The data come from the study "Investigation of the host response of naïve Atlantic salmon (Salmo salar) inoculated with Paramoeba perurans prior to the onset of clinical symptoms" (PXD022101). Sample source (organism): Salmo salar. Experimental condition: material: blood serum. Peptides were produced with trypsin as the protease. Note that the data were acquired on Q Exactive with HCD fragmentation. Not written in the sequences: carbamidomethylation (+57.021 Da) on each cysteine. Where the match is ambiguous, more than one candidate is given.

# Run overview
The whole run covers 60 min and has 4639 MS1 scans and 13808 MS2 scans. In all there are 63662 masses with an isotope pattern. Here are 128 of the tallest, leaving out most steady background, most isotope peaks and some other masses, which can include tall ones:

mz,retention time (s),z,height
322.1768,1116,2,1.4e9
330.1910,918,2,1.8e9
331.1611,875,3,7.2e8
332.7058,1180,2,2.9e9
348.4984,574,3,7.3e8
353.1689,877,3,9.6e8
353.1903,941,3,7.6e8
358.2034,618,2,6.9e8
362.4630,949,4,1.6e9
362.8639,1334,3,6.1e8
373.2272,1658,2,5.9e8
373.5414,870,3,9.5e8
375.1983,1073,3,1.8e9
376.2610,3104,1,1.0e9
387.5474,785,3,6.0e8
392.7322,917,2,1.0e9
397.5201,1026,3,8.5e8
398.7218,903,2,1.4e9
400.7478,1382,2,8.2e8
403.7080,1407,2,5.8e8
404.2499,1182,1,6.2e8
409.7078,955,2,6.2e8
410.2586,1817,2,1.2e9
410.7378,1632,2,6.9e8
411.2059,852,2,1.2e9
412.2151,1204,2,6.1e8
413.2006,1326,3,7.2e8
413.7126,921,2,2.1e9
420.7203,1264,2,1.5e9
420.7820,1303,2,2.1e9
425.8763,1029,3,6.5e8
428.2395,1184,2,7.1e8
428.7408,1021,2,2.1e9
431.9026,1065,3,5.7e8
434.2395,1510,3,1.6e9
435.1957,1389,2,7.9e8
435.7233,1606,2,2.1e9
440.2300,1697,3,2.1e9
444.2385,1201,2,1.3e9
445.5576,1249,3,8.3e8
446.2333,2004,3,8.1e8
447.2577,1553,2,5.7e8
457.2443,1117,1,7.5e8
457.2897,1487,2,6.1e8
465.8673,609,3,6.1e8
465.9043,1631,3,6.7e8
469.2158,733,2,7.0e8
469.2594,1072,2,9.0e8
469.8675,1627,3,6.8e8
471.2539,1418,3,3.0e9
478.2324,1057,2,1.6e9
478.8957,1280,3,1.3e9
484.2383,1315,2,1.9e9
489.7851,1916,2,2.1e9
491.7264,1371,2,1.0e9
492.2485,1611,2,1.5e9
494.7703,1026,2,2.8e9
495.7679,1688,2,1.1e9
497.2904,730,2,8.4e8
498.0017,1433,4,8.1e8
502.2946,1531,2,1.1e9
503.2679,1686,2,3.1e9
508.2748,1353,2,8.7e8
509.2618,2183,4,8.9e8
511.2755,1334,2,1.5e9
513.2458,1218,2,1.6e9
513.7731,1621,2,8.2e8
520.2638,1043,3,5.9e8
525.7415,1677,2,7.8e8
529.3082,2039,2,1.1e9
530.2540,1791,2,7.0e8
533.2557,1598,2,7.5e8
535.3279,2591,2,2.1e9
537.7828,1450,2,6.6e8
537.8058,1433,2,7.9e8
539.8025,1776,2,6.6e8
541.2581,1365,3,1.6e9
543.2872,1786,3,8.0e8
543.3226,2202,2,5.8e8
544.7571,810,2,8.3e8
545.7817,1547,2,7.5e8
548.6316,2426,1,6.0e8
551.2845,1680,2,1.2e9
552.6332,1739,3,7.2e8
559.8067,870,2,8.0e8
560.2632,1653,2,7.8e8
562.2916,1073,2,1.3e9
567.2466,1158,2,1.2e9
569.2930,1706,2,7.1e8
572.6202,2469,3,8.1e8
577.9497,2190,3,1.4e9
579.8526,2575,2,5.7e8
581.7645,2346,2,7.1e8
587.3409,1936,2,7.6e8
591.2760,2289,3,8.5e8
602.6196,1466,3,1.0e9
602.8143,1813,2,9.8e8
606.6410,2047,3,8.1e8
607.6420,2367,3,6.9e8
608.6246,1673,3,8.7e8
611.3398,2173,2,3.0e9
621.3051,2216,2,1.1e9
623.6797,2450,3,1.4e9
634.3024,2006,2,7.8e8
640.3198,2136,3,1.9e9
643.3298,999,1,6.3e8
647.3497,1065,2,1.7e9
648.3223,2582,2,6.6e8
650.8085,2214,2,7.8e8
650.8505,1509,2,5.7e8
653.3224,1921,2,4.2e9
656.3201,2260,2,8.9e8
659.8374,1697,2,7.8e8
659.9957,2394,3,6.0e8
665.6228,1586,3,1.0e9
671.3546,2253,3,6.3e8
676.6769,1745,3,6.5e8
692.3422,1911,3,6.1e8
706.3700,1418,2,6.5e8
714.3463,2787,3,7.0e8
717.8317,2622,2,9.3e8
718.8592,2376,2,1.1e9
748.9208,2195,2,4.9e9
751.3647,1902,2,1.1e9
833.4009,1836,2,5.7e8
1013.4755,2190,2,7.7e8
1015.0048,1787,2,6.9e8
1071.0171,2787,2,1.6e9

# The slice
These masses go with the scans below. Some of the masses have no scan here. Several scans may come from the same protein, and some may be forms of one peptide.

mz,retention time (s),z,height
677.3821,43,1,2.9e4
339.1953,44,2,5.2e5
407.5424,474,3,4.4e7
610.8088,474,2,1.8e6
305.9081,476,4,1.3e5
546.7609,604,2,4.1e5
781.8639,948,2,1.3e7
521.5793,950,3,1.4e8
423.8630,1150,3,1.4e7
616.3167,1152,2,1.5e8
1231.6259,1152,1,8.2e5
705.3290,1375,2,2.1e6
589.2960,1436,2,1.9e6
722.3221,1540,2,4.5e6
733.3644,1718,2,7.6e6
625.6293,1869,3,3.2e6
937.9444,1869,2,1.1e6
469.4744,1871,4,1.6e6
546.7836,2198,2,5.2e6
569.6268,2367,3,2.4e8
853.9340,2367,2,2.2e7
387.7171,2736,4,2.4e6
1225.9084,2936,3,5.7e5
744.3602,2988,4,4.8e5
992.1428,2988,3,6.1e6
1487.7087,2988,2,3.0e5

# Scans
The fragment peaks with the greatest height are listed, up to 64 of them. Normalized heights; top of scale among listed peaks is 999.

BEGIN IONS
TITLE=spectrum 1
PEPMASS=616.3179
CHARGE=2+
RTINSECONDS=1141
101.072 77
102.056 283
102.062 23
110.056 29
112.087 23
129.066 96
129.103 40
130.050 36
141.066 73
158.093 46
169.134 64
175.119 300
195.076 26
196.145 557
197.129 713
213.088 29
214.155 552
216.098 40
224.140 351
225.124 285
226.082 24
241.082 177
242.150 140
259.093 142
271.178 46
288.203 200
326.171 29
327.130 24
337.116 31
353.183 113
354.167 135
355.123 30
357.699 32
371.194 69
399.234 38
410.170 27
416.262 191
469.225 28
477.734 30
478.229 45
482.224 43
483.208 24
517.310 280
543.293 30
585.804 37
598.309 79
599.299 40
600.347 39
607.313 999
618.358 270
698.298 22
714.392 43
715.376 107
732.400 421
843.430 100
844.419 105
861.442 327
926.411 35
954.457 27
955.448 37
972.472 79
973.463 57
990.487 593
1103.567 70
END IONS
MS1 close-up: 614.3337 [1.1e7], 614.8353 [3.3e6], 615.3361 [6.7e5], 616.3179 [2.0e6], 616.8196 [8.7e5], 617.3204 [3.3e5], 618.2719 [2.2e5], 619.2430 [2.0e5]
Possible identities:
  QLEENTTQLR (prob. 99%)
Source protein: Leucine-rich repeat-containing protein DDB_G0290503 isoform X1 (LOC106569441, A0ABM3CUI0)
Peaks accounted for: a1+ (101.072); E immonium (102.056); R-NH3 immonium (112.087); y1-NH3+ (158.093); y1+ (175.119); a2+ (214.155); NT internal (216.098); b2-H2O+ (224.140); b2-NH3+ (225.124); EE-H2O internal (241.082); b2+ (242.150); EE internal (259.093); y2-NH3+ (271.178); y2+ (288.203); b3-H2O+ (353.183); b3-NH3+ (354.167); y6-H2O++ (357.699); b3+ (371.194); y3-NH3+ (399.234); y3+ (416.262); b4-H2O+ (482.224); b4-NH3+ (483.208); y4+ (517.310); y5-H2O+ (600.347); p-H2O++ (607.313); y5+ (618.358); b6-NH3+ (698.298); y6-H2O+ (714.392); y6-NH3+ (715.376); y6+ (732.400); y7-H2O+ (843.430); y7-NH3+ (844.419); y7+ (861.442); y8-H2O+ (972.472); y8-NH3+ (973.463); y8+ (990.487); y9+ (1103.567)

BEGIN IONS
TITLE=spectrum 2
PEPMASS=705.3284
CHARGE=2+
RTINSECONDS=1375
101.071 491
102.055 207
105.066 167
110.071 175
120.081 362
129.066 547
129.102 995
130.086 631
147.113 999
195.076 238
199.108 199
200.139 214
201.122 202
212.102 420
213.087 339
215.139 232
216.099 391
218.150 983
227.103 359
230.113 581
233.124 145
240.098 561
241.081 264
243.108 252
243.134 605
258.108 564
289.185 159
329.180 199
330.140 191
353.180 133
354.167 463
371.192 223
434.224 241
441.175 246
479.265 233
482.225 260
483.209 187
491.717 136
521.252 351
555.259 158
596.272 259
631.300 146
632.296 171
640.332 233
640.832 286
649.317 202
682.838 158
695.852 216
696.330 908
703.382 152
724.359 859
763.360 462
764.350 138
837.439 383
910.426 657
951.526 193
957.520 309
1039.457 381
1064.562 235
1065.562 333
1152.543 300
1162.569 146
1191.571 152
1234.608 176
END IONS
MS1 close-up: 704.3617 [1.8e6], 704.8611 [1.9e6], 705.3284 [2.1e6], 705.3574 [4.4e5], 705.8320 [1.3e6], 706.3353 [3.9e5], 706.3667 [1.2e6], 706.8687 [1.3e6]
Possible identities:
  QELEFNQSSEAK (prob. 99%)
Source protein: Leucine-rich repeat-containing protein DDB_G0290503 isoform X1 (LOC106569441, A0ABM3CUI0)
Peaks accounted for: a1+ (101.071); E immonium (102.055); F immonium (120.081); y1-H2O+ (129.102); y1-NH3+ (130.086); y1+ (147.113); y2-H2O+ (200.139); y2-NH3+ (201.122); EL-CO internal (215.139); QS internal (216.099); y2+ (218.150); a2+ (230.113); b2-H2O+ (240.098); b2-NH3+ (241.081); NQ internal (243.108); EL internal (243.134); b2+ (258.108); y3-H2O+ (329.180); NQS internal (330.140); b3-H2O+ (353.180); b3-NH3+ (354.167); b3+ (371.192); y4+ (434.224); b4-H2O+ (482.225); b4-NH3+ (483.209); y5+ (521.252); y6-H2O+ (631.300); y6+ (649.317); p-H2O++ (696.330); y7+ (763.360); y8+ (910.426); y10+ (1152.543)

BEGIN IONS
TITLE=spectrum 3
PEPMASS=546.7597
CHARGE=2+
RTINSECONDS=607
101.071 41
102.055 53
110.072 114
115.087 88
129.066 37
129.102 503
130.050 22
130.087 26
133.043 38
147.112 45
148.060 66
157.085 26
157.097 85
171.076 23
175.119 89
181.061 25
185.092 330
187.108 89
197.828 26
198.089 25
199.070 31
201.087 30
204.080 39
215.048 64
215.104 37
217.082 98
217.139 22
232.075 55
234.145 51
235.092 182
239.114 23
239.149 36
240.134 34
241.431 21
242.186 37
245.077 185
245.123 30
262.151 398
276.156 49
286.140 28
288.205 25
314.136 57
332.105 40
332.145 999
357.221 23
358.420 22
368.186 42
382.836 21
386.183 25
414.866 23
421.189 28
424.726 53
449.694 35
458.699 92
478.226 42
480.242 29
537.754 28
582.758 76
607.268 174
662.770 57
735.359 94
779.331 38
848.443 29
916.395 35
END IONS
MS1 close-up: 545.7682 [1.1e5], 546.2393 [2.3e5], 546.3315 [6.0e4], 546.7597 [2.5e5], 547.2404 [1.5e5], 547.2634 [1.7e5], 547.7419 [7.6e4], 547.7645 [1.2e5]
Possible identities:
  DELKETDSR (prob. 99%)
Source protein: Leucine-rich repeat-containing protein DDB_G0290503 isoform X1 (LOC106569441, A0ABM3CUI0)
Peaks accounted for: E immonium (102.055); y1+ (175.119); a2+ (217.082); b2+ (245.077); y2-NH3+ (245.123); y2+ (262.151); y6++ (368.186); y7++ (424.726); y4+ (478.226); y8-H2O++ (480.242); p-H2O++ (537.754); y5+ (607.268); y6+ (735.359); y7+ (848.443)

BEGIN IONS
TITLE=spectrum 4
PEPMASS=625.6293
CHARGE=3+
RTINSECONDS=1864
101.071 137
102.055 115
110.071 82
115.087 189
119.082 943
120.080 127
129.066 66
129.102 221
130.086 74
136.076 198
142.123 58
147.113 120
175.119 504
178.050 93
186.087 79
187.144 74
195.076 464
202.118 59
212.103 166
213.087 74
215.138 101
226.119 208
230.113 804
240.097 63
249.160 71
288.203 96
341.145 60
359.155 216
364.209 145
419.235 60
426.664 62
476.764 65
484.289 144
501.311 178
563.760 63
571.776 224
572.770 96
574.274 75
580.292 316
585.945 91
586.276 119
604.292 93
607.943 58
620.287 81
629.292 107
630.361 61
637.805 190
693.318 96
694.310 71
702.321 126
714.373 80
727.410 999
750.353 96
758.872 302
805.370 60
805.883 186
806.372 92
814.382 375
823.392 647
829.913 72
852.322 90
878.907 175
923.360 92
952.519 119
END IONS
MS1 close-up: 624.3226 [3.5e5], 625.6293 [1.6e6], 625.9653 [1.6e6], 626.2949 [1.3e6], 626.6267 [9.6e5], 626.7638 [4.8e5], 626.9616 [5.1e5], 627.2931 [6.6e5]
Possible identities:
  TQELEDNAPQPENVLR + a sodium ion in place of a proton (+21.982 Da) (site open) (prob. 90%)
Source protein: Leucine-rich repeat-containing protein DDB_G0290503 isoform X1 (LOC106569441, A0ABM3CUI0)
Peaks accounted for: Q immonium (101.071); E immonium (102.055); y1+ (175.119); NA internal (186.087); a2+ (202.118); b2-H2O+ (212.103); b2-NH3+ (213.087); PQ internal (226.119); b2+ (230.113); y2+ (288.203); b3-H2O+ (341.145); b3+ (359.155); y6++ (364.209); y7-H2O++ (419.235); y8++ (476.764); y4-NH3+ (484.289); y4+ (501.311); y11-NH3++ (629.292); y5+ (630.361); y11++ (637.805); y12-H2O++ (693.318); y12++ (702.321); y6+ (727.410); y13-NH3++ (750.353); y13++ (758.872); y14-H2O++ (814.382); y14++ (823.392); y15-NH3++ (878.907); b8+ (923.360); y8+ (952.519)

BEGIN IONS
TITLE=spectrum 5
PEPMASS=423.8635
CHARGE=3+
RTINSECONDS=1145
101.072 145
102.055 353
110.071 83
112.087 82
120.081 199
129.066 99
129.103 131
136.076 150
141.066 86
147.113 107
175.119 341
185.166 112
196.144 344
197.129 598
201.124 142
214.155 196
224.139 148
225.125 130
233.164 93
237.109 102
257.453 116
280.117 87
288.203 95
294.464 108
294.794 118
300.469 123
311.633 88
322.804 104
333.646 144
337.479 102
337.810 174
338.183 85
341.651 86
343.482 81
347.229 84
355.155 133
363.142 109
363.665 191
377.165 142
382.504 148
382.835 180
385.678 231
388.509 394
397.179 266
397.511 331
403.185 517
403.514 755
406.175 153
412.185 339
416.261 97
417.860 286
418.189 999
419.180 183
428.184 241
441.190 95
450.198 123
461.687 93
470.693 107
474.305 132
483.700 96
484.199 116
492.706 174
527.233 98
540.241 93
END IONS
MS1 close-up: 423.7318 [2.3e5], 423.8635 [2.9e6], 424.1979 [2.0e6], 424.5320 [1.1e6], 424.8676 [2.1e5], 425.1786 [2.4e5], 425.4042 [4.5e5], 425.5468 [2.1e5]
Possible identities:
  QLEENTTQLR + a calcium ion in place of two protons (+37.947 Da) (site open) (prob. 35%)
  something unlisted (prob. 65%)
Source protein: Leucine-rich repeat-containing protein DDB_G0290503 isoform X1 (LOC106569441, A0ABM3CUI0), if the peptide is right
Peaks accounted for: a1+ (101.072); E immonium (102.055); R-NH3 immonium (112.087); y1+ (175.119); a2+ (214.155); b2-H2O+ (224.139); b2-NH3+ (225.125); y2+ (288.203); y7+++ (300.469); y8+++ (343.482); y3+ (416.261); p-H2O+++ (417.860); p-NH3+++ (418.189); y7-H2O++ (441.190); y7++ (450.198)

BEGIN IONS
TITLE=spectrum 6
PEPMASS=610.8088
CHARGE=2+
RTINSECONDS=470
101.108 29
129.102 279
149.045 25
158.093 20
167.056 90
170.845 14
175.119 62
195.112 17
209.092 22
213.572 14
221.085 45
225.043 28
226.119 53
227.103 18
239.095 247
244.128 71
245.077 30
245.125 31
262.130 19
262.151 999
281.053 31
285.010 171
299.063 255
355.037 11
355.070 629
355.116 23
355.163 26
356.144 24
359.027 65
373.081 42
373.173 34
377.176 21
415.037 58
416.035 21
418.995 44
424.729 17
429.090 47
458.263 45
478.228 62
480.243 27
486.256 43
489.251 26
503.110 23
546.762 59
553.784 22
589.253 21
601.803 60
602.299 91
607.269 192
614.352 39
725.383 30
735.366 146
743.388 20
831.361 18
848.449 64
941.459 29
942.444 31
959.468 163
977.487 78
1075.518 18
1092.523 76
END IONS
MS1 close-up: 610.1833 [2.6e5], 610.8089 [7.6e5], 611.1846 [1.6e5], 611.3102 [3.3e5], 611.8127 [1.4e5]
Relative to scan 3, the neutral mass is about 128.10 Da heavier. Shared peaks include scan 3's y1+, y2+, y4+, y5+, y6+, y7+ and y7++. Shifted by that mass: that scan's b2+ to 373.173 (b3+ here).
Possible identities:
  KDELKETDSR (prob. 99%)
Source protein: Leucine-rich repeat-containing protein DDB_G0290503 isoform X1 (LOC106569441, A0ABM3CUI0)
Peaks accounted for: a1+ (101.108); y1-NH3+ (158.093); y1+ (175.119); b2-H2O+ (226.119); b2-NH3+ (227.103); b2+ (244.128); DE internal (245.077); y2-NH3+ (245.125); y2+ (262.151); b3-H2O+ (355.163); b3-NH3+ (356.144); b3+ (373.173); y3+ (377.176); y7++ (424.729); a4+ (458.263); y4+ (478.228); b8++ (480.243); b4+ (486.256); y8++ (489.251); y9++ (546.762); y5-H2O+ (589.253); p-H2O++ (601.803); p-NH3++ (602.299); y5+ (607.269); b5+ (614.352); b6-H2O+ (725.383); y6+ (735.366); b6+ (743.388); y7+ (848.449); b8-H2O+ (941.459); b8-NH3+ (942.444); b8+ (959.468); y8+ (977.487); y9+ (1092.523)

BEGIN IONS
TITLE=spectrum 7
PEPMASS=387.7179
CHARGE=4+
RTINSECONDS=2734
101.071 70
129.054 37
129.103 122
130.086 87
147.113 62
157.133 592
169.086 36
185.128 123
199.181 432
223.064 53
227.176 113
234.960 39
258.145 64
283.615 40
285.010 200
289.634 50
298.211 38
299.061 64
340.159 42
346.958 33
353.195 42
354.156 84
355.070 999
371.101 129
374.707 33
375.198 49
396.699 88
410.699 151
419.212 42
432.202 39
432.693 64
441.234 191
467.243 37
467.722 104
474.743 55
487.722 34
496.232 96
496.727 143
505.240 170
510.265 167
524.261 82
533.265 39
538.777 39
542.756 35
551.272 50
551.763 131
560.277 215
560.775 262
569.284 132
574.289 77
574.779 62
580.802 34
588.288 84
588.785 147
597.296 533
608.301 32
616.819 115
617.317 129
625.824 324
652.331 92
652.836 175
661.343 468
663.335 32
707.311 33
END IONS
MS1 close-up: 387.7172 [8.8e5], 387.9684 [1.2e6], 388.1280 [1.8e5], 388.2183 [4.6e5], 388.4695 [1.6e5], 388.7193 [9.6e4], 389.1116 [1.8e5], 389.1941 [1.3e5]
Possible identities: unassigned

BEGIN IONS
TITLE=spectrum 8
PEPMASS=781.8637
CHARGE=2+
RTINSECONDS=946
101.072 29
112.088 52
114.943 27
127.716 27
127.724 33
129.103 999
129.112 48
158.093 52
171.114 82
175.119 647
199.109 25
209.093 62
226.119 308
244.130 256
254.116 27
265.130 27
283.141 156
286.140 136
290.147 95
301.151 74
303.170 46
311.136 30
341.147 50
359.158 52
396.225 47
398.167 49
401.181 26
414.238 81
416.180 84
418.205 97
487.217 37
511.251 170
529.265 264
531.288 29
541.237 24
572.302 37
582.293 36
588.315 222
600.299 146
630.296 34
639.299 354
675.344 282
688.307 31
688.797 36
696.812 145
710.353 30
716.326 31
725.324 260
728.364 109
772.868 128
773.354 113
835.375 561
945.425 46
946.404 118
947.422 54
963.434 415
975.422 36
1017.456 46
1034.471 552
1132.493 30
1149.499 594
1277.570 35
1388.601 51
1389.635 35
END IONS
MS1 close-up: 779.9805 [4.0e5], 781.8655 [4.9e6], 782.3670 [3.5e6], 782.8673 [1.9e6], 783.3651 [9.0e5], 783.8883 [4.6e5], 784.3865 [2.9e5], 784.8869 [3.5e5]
Possible identities:
  LGDKDAQCSGLQDR (prob. 99%)
Source protein: Leucine-rich repeat-containing protein DDB_G0290503 isoform X1 (LOC106569441, A0ABM3CUI0)
Peaks accounted for: Q immonium (101.072); R-NH3 immonium (112.088); R immonium (129.112); y1-NH3+ (158.093); b2+ (171.114); y1+ (175.119); DK internal (244.130); b3+ (286.140); y2+ (290.147); GDK internal (301.151); DKD internal (359.158); b4-H2O+ (396.225); y3-NH3+ (401.181); b4+ (414.238); GDKD internal (416.180); y3+ (418.205); b5-H2O+ (511.251); b5+ (529.265); y4+ (531.288); a6+ (572.302); b6-H2O+ (582.293); y5+ (588.315); b6+ (600.299); y11-H2O++ (630.296); y11++ (639.299); y6+ (675.344); y12-NH3++ (688.307); y12++ (696.812); b7-H2O+ (710.353); y13-H2O++ (716.326); y13++ (725.324); b7+ (728.364); p-H2O++ (772.868); p-NH3++ (773.354); y7+ (835.375); y8-H2O+ (945.425); y8-NH3+ (946.404); a9+ (947.422); y8+ (963.434); b9+ (975.422); y9+ (1034.471); y10+ (1149.499); b13+ (1388.601)

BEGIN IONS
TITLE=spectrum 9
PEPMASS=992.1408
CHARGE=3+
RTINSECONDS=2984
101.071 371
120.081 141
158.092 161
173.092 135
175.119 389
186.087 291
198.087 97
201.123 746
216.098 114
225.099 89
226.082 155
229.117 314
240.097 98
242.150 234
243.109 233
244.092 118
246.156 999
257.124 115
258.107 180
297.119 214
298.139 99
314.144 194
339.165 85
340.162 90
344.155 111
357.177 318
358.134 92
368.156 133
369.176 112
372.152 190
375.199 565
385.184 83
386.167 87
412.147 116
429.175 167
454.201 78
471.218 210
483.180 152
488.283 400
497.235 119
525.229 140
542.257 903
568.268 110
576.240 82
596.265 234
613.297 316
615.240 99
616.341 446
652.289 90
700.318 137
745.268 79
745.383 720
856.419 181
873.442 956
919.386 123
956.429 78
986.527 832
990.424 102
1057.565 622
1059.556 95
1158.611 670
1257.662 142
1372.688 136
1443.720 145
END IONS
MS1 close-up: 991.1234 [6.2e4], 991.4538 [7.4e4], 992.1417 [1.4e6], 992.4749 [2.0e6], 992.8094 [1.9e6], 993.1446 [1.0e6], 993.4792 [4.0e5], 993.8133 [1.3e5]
Possible identities:
  DIQNAASQQFNENAADVTALQEQLEAR (prob. 99%)
Source protein: Leucine-rich repeat-containing protein DDB_G0290503 isoform X1 (LOC106569441, A0ABM3CUI0)
Peaks accounted for: Q immonium (101.071); F immonium (120.081); y1-NH3+ (158.092); TA internal (173.092); y1+ (175.119); NA internal (186.087); SQ-H2O internal (198.087); a2+ (201.123); SQ internal (216.098); NE-H2O internal (226.082); b2+ (229.117); QE-H2O internal (240.097); IQ internal (242.150); QN internal (243.109); NE internal (244.092); y2+ (246.156); QQ internal (257.124); QE internal (258.107); QNA internal (314.144); b3-H2O+ (339.165); SQQ internal (344.155); b3+ (357.177); NEN internal (358.134); QEQ-H2O internal (368.156); NAAD internal (372.152); y3+ (375.199); QNAA internal (385.184); QEQ internal (386.167); NENA internal (429.175); b4+ (471.218); y4+ (488.283); b5-NH3+ (525.229); b5+ (542.257); b6-NH3+ (596.265); b6+ (613.297); y5+ (616.341); y6+ (745.383); y7-NH3+ (856.419); y7+ (873.442); y8+ (986.527); y9+ (1057.565); y10+ (1158.611)

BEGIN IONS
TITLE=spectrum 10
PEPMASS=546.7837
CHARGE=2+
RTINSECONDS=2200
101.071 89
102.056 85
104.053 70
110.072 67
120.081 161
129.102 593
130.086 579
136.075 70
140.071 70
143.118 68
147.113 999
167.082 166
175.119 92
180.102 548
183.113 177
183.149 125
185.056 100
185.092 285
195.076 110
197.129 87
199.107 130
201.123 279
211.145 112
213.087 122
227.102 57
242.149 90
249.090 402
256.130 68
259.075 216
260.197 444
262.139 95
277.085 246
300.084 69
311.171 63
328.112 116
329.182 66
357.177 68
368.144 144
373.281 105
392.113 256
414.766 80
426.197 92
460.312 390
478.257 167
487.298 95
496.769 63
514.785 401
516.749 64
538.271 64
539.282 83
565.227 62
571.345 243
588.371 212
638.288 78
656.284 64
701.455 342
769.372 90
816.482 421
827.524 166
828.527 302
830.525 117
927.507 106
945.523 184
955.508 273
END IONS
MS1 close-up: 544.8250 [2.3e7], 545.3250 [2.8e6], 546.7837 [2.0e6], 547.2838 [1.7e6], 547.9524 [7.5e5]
Possible identities:
  M[+15.9949]EDLQSLLK (prob. 99%)
Source protein: Leucine-rich repeat-containing protein DDB_G0290503 isoform X1 (LOC106569441, A0ABM3CUI0)
Peaks accounted for: Q immonium (101.071); E immonium (102.056); M immonium (104.053); y1-H2O+ (129.102); y1-NH3+ (130.086); y1+ (147.113); SL-H2O internal (183.113); SL internal (201.123); b2-CH4SO+ (213.087); LQ internal (242.149); a2+ (249.090); b2-H2O+ (259.075); y2+ (260.197); b2+ (277.085); LQS-H2O internal (311.171); b3-CH4SO+ (328.112); LQS internal (329.182); DLQ internal (357.177); y3+ (373.281); b3+ (392.113); y4+ (460.312); p-CH4SO++ (514.785); p-NH3++ (538.271); y5-NH3+ (571.345); y5+ (588.371); b6-CH4SO+ (656.284); y6+ (701.455); b7-CH4SO+ (769.372); y7+ (816.482); y8-H2O+ (927.507); y8+ (945.523)

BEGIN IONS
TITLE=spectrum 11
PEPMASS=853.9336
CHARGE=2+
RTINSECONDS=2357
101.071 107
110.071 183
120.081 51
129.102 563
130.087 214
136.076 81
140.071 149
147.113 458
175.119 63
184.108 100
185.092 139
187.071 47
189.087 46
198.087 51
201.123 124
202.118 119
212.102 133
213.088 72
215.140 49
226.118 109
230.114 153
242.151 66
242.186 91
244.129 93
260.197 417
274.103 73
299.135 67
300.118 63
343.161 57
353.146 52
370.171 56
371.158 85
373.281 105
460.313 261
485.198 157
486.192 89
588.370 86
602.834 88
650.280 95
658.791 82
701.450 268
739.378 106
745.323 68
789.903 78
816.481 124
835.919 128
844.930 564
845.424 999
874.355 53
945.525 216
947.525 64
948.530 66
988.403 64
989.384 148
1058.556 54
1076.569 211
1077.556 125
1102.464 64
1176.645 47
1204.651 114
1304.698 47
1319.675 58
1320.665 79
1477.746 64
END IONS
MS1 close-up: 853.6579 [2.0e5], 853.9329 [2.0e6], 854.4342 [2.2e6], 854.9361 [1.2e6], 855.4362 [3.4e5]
Against scan 10, the neutral mass is about 614.30 Da heavier. The peaks in common include scan 10's y1+, y2+, y3+, y4+, y5+, y6+, y7+ and y8+.
Possible identities:
  QTSADKMEDLQSLLK (prob. 99%)
Source protein: Leucine-rich repeat-containing protein DDB_G0290503 isoform X1 (LOC106569441, A0ABM3CUI0)
Peaks accounted for: a1+ (101.071); y1-H2O+ (129.102); y1-NH3+ (130.087); y1+ (147.113); AD internal (187.071); TS internal (189.087); SL internal (201.123); a2+ (202.118); b2-H2O+ (212.102); b2-NH3+ (213.088); b2+ (230.114); LQ internal (242.151); y2-H2O+ (242.186); DK internal (244.129); y2+ (260.197); SAD internal (274.103); b3-H2O+ (299.135); b3-NH3+ (300.118); b4-H2O+ (370.171); b4-NH3+ (371.158); y3+ (373.281); y4+ (460.313); b5-H2O+ (485.198); y5+ (588.370); y10++ (602.834); b12-H2O++ (658.791); y6+ (701.450); y13++ (739.378); b7-NH3+ (745.323); y14++ (789.903); y7+ (816.481); p-H2O++ (844.930); p-NH3++ (845.424); b8-NH3+ (874.355); y8+ (945.525); b9-H2O+ (988.403); b9-NH3+ (989.384); y9-H2O+ (1058.556); y9+ (1076.569); b10-NH3+ (1102.464); y10+ (1204.651); y11+ (1319.675); y13+ (1477.746)

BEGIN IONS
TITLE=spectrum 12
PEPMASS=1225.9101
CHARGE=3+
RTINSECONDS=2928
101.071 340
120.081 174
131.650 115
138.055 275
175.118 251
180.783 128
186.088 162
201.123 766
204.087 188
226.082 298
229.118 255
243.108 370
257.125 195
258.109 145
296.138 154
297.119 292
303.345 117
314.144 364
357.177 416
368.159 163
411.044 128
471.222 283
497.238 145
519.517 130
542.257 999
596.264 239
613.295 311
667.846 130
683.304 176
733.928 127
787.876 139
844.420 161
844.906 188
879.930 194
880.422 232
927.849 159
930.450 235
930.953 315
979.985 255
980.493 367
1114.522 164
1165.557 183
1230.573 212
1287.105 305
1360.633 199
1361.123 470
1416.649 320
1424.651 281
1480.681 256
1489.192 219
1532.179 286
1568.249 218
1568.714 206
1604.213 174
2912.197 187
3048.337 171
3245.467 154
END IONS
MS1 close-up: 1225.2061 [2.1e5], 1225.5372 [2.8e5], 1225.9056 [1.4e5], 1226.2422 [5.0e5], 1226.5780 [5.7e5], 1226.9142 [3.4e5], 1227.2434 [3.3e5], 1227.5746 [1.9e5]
Relative to scan 9, this peptide measures about 701.31 Da heavier. Shared peaks include that scan's b2+, b3+, b4+, b5+, b6+ and y1+.
Possible identities:
  DIQNAASQQFNENAADVTALQEQLEAREEESAR (prob. 99%)
Source protein: Leucine-rich repeat-containing protein DDB_G0290503 isoform X1 (LOC106569441, A0ABM3CUI0)
Peaks accounted for: Q immonium (101.071); F immonium (120.081); y1+ (175.118); NA internal (186.088); a2+ (201.123); b2+ (229.118); QN internal (243.108); QQ internal (257.125); QE internal (258.109); y5++ (296.138); QNA internal (314.144); b3+ (357.177); b4+ (471.222); b5+ (542.257); b6-NH3+ (596.264); b6+ (613.295); b7-NH3+ (683.304); y13++ (787.876); y14++ (844.420); y15++ (879.930); y16++ (930.450); y16++ iso1 (930.953); y17++ (979.985); y17++ iso1 (980.493); y21++ (1165.557); y23++ (1287.105); y24++ (1360.633); y24++ iso1 (1361.123); y25++ (1424.651)

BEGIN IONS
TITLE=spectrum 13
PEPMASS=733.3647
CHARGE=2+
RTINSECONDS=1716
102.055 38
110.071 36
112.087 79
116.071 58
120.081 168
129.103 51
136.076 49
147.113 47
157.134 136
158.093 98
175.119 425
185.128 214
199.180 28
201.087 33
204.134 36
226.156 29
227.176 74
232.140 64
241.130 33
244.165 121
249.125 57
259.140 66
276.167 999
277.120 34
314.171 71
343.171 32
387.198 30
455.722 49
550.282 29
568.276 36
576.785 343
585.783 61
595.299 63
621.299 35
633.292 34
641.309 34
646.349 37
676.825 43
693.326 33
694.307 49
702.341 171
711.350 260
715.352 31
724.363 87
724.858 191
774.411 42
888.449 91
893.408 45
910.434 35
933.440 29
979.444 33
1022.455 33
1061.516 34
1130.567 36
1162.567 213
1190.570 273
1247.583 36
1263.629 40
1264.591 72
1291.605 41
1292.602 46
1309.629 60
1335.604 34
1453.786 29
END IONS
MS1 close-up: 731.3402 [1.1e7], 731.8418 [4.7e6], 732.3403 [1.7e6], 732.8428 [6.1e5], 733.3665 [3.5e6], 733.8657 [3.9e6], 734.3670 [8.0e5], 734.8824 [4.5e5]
Possible identities:
  IAELENQLQETR and a sodium ion in place of a proton (+21.982 Da), position not fixed by the fragments (prob. 90%)
Source protein: Leucine-rich repeat-containing protein DDB_G0290503 isoform X1 (LOC106569441, A0ABM3CUI0)
Peaks accounted for: E immonium (102.055); R-NH3 immonium (112.087); a2+ (157.134); y1-NH3+ (158.093); y1+ (175.119); b2+ (185.128); AE internal (201.087); y2-NH3+ (259.140); y2+ (276.167); b3+ (314.171); y3-H2O+ (387.198); y9-NH3++ (568.276); y9++ (576.785); y10++ (641.309); y5+ (646.349); y11++ (676.825); p-H2O++ (724.363); p-NH3++ (724.858); y6+ (774.411); y7+ (888.449); y8-NH3+ (1022.455); b9+ (1061.516); a10+ (1162.567); b10+ (1190.570); b11+ (1291.605); b11+ iso1 (1292.602); y11-NH3+ (1335.604)

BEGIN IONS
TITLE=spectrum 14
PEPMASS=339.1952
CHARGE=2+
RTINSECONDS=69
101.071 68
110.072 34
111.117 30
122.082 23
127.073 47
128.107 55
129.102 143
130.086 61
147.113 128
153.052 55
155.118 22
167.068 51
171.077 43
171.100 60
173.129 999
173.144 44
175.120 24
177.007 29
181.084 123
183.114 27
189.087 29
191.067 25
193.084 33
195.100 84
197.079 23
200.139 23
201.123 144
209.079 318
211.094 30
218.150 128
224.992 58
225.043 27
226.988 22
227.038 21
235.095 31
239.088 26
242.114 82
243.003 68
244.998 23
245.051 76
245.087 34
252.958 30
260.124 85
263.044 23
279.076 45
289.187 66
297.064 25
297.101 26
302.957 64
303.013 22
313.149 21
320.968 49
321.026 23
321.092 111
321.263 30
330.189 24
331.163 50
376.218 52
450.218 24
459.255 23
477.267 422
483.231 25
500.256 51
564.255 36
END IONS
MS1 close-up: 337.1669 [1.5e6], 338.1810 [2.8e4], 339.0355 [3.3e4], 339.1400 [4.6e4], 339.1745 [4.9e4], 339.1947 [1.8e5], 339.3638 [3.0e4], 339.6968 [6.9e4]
Possible identities:
  TVTSAAK (prob. 99%)
Source protein: Leucine-rich repeat-containing protein DDB_G0290503 isoform X1 (LOC106569441, A0ABM3CUI0)
Peaks accounted for: y1-H2O+ (129.102); y1-NH3+ (130.086); y1+ (147.113); TS-H2O internal (171.077); a2+ (173.129); b2-H2O+ (183.114); TS internal (189.087); y2-H2O+ (200.139); b2+ (201.123); y2+ (218.150); TSA-H2O internal (242.114); TSA internal (260.124); y3+ (289.187); p-H2O++ (330.189); TSAA internal (331.163); y4+ (376.218); y5-H2O+ (459.255); y5+ (477.267)

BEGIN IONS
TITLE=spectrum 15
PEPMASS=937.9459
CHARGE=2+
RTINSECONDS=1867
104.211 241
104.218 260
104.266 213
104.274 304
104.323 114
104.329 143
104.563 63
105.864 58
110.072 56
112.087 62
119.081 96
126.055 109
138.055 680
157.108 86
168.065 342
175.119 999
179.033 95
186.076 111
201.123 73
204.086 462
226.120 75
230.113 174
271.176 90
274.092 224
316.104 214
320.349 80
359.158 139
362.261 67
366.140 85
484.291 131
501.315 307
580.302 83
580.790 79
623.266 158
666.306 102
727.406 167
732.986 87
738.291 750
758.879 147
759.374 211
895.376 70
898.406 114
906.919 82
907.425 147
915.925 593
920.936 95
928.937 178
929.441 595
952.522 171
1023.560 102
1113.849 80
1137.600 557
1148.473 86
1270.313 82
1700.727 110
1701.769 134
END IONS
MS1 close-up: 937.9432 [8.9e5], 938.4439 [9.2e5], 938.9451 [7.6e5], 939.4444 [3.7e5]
The same neutral mass as scan 4, at another charge and at about the same time. A modification may sit on another residue here, which would move the fragments between the two sites. Recurring here: that scan's b2+, b3+, y1+, y4+, y6+, y8+ and y13++.
Possible identities:
  TQELEDNAPQPENVLR plus a sodium ion in place of a proton (+21.982 Da), site not determined (prob. 90%)
Source protein: Leucine-rich repeat-containing protein DDB_G0290503 isoform X1 (LOC106569441, A0ABM3CUI0)
Peaks accounted for: R-NH3 immonium (112.087); y1-H2O+ (157.108); y1+ (175.119); PQ internal (226.120); b2+ (230.113); y2-NH3+ (271.176); b3+ (359.158); y4-NH3+ (484.291); y4+ (501.315); b5+ (623.266); y6+ (727.406); b6+ (738.291); y13++ (758.879); p-H2O++ (928.937); p-NH3++ (929.441); y8+ (952.522); y9+ (1023.560); y10+ (1137.600); b10+ (1148.473)

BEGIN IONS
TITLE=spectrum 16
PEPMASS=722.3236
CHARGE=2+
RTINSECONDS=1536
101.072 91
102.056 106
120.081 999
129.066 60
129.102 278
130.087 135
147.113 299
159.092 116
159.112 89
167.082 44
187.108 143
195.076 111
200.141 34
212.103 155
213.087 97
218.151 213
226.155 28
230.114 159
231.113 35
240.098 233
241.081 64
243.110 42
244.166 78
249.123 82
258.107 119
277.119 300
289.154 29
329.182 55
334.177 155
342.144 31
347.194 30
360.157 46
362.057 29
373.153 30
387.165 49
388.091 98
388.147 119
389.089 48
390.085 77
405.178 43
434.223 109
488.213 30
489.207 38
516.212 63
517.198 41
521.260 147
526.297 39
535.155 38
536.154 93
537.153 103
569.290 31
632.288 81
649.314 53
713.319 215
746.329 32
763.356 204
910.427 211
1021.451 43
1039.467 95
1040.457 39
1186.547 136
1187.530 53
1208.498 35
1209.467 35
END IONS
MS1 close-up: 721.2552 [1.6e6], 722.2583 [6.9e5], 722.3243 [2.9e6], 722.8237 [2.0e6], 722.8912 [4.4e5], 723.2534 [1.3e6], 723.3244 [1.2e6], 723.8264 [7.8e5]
Possible identities:
  QEFEFNQSSEAK (prob. 99%)
Source protein: Leucine-rich repeat-containing protein DDB_G0290503 isoform X1 (LOC106569441, A0ABM3CUI0)
Peaks accounted for: a1+ (101.072); E immonium (102.056); F immonium (120.081); y1-H2O+ (129.102); y1-NH3+ (130.087); y1+ (147.113); y2-H2O+ (200.141); y2+ (218.151); a2+ (230.114); b2-H2O+ (240.098); b2-NH3+ (241.081); NQ internal (243.110); EF-CO internal (249.123); b2+ (258.107); EF internal (277.119); y3-H2O+ (329.182); y3+ (347.194); b3-H2O+ (387.165); b3-NH3+ (388.147); b3+ (405.178); y4+ (434.223); b4-H2O+ (516.212); b4-NH3+ (517.198); y5+ (521.260); y6-NH3+ (632.288); y6+ (649.314); p-H2O++ (713.319); y7-NH3+ (746.329); y7+ (763.356); y8+ (910.427); y9-H2O+ (1021.451); y9+ (1039.467); y10+ (1186.547); b10-H2O+ (1208.498); b10-NH3+ (1209.467)

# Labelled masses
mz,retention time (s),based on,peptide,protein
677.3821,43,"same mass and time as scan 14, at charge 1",TVTSAAK,Leucine-rich repeat-containing protein DDB_G0290503 isoform X1 (A0ABM3CUI0)
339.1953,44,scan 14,TVTSAAK,Leucine-rich repeat-containing protein DDB_G0290503 isoform X1 (A0ABM3CUI0)
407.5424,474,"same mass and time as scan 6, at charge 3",KDELKETDSR,Leucine-rich repeat-containing protein DDB_G0290503 isoform X1 (A0ABM3CUI0)
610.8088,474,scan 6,KDELKETDSR,Leucine-rich repeat-containing protein DDB_G0290503 isoform X1 (A0ABM3CUI0)
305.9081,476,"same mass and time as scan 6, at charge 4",KDELKETDSR,Leucine-rich repeat-containing protein DDB_G0290503 isoform X1 (A0ABM3CUI0)
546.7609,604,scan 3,DELKETDSR,Leucine-rich repeat-containing protein DDB_G0290503 isoform X1 (A0ABM3CUI0)
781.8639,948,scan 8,LGDKDAQCSGLQDR,Leucine-rich repeat-containing protein DDB_G0290503 isoform X1 (A0ABM3CUI0)
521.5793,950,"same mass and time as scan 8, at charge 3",LGDKDAQCSGLQDR,Leucine-rich repeat-containing protein DDB_G0290503 isoform X1 (A0ABM3CUI0)
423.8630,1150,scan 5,"QLEENTTQLR plus a calcium ion in place of two protons (+37.947 Da), site not determined (only a guess)","Leucine-rich repeat-containing protein DDB_G0290503 isoform X1 (A0ABM3CUI0), if the peptide is right"
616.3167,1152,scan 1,QLEENTTQLR,Leucine-rich repeat-containing protein DDB_G0290503 isoform X1 (A0ABM3CUI0)
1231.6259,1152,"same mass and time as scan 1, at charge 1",QLEENTTQLR,Leucine-rich repeat-containing protein DDB_G0290503 isoform X1 (A0ABM3CUI0)
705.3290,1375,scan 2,QELEFNQSSEAK,Leucine-rich repeat-containing protein DDB_G0290503 isoform X1 (A0ABM3CUI0)
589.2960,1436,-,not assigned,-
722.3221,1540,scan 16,QEFEFNQSSEAK,Leucine-rich repeat-containing protein DDB_G0290503 isoform X1 (A0ABM3CUI0)
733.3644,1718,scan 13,"IAELENQLQETR plus a sodium ion in place of a proton (+21.982 Da), site not determined",Leucine-rich repeat-containing protein DDB_G0290503 isoform X1 (A0ABM3CUI0)
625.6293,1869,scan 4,"TQELEDNAPQPENVLR plus a sodium ion in place of a proton (+21.982 Da), site not determined",Leucine-rich repeat-containing protein DDB_G0290503 isoform X1 (A0ABM3CUI0)
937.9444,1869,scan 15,TQELEDNAPQPENVLR with a sodium ion in place of a proton (+21.982 Da) (unlocalised),Leucine-rich repeat-containing protein DDB_G0290503 isoform X1 (A0ABM3CUI0)
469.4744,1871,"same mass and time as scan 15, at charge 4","TQELEDNAPQPENVLR plus a sodium ion in place of a proton (+21.982 Da), site not determined",Leucine-rich repeat-containing protein DDB_G0290503 isoform X1 (A0ABM3CUI0)
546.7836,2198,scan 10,M[+15.9949]EDLQSLLK,Leucine-rich repeat-containing protein DDB_G0290503 isoform X1 (A0ABM3CUI0)
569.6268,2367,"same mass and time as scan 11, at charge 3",QTSADKMEDLQSLLK,Leucine-rich repeat-containing protein DDB_G0290503 isoform X1 (A0ABM3CUI0)
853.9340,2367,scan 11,QTSADKMEDLQSLLK,Leucine-rich repeat-containing protein DDB_G0290503 isoform X1 (A0ABM3CUI0)
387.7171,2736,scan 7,not assigned,-
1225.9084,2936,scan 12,DIQNAASQQFNENAADVTALQEQLEAREEESAR,Leucine-rich repeat-containing protein DDB_G0290503 isoform X1 (A0ABM3CUI0)
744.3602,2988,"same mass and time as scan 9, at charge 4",DIQNAASQQFNENAADVTALQEQLEAR,Leucine-rich repeat-containing protein DDB_G0290503 isoform X1 (A0ABM3CUI0)
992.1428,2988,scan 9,DIQNAASQQFNENAADVTALQEQLEAR,Leucine-rich repeat-containing protein DDB_G0290503 isoform X1 (A0ABM3CUI0)
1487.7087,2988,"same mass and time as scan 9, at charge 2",DIQNAASQQFNENAADVTALQEQLEAR,Leucine-rich repeat-containing protein DDB_G0290503 isoform X1 (A0ABM3CUI0)

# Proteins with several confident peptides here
- Scans 1, 2, 3, 4, 6, 8, 9, 10, 11, 12, 13, 14, 15 and 16: 13 peptides of Leucine-rich repeat-containing protein DDB_G0290503 isoform X1 (LOC106569441, A0ABM3CUI0). These scans cover residues 720-752, 764-777, 820-826, 845-860, 925-948, 955-964, 991-1005, 1010-1019 and 1246-1257 of its 2322 residues. Scan 5 may belong here too.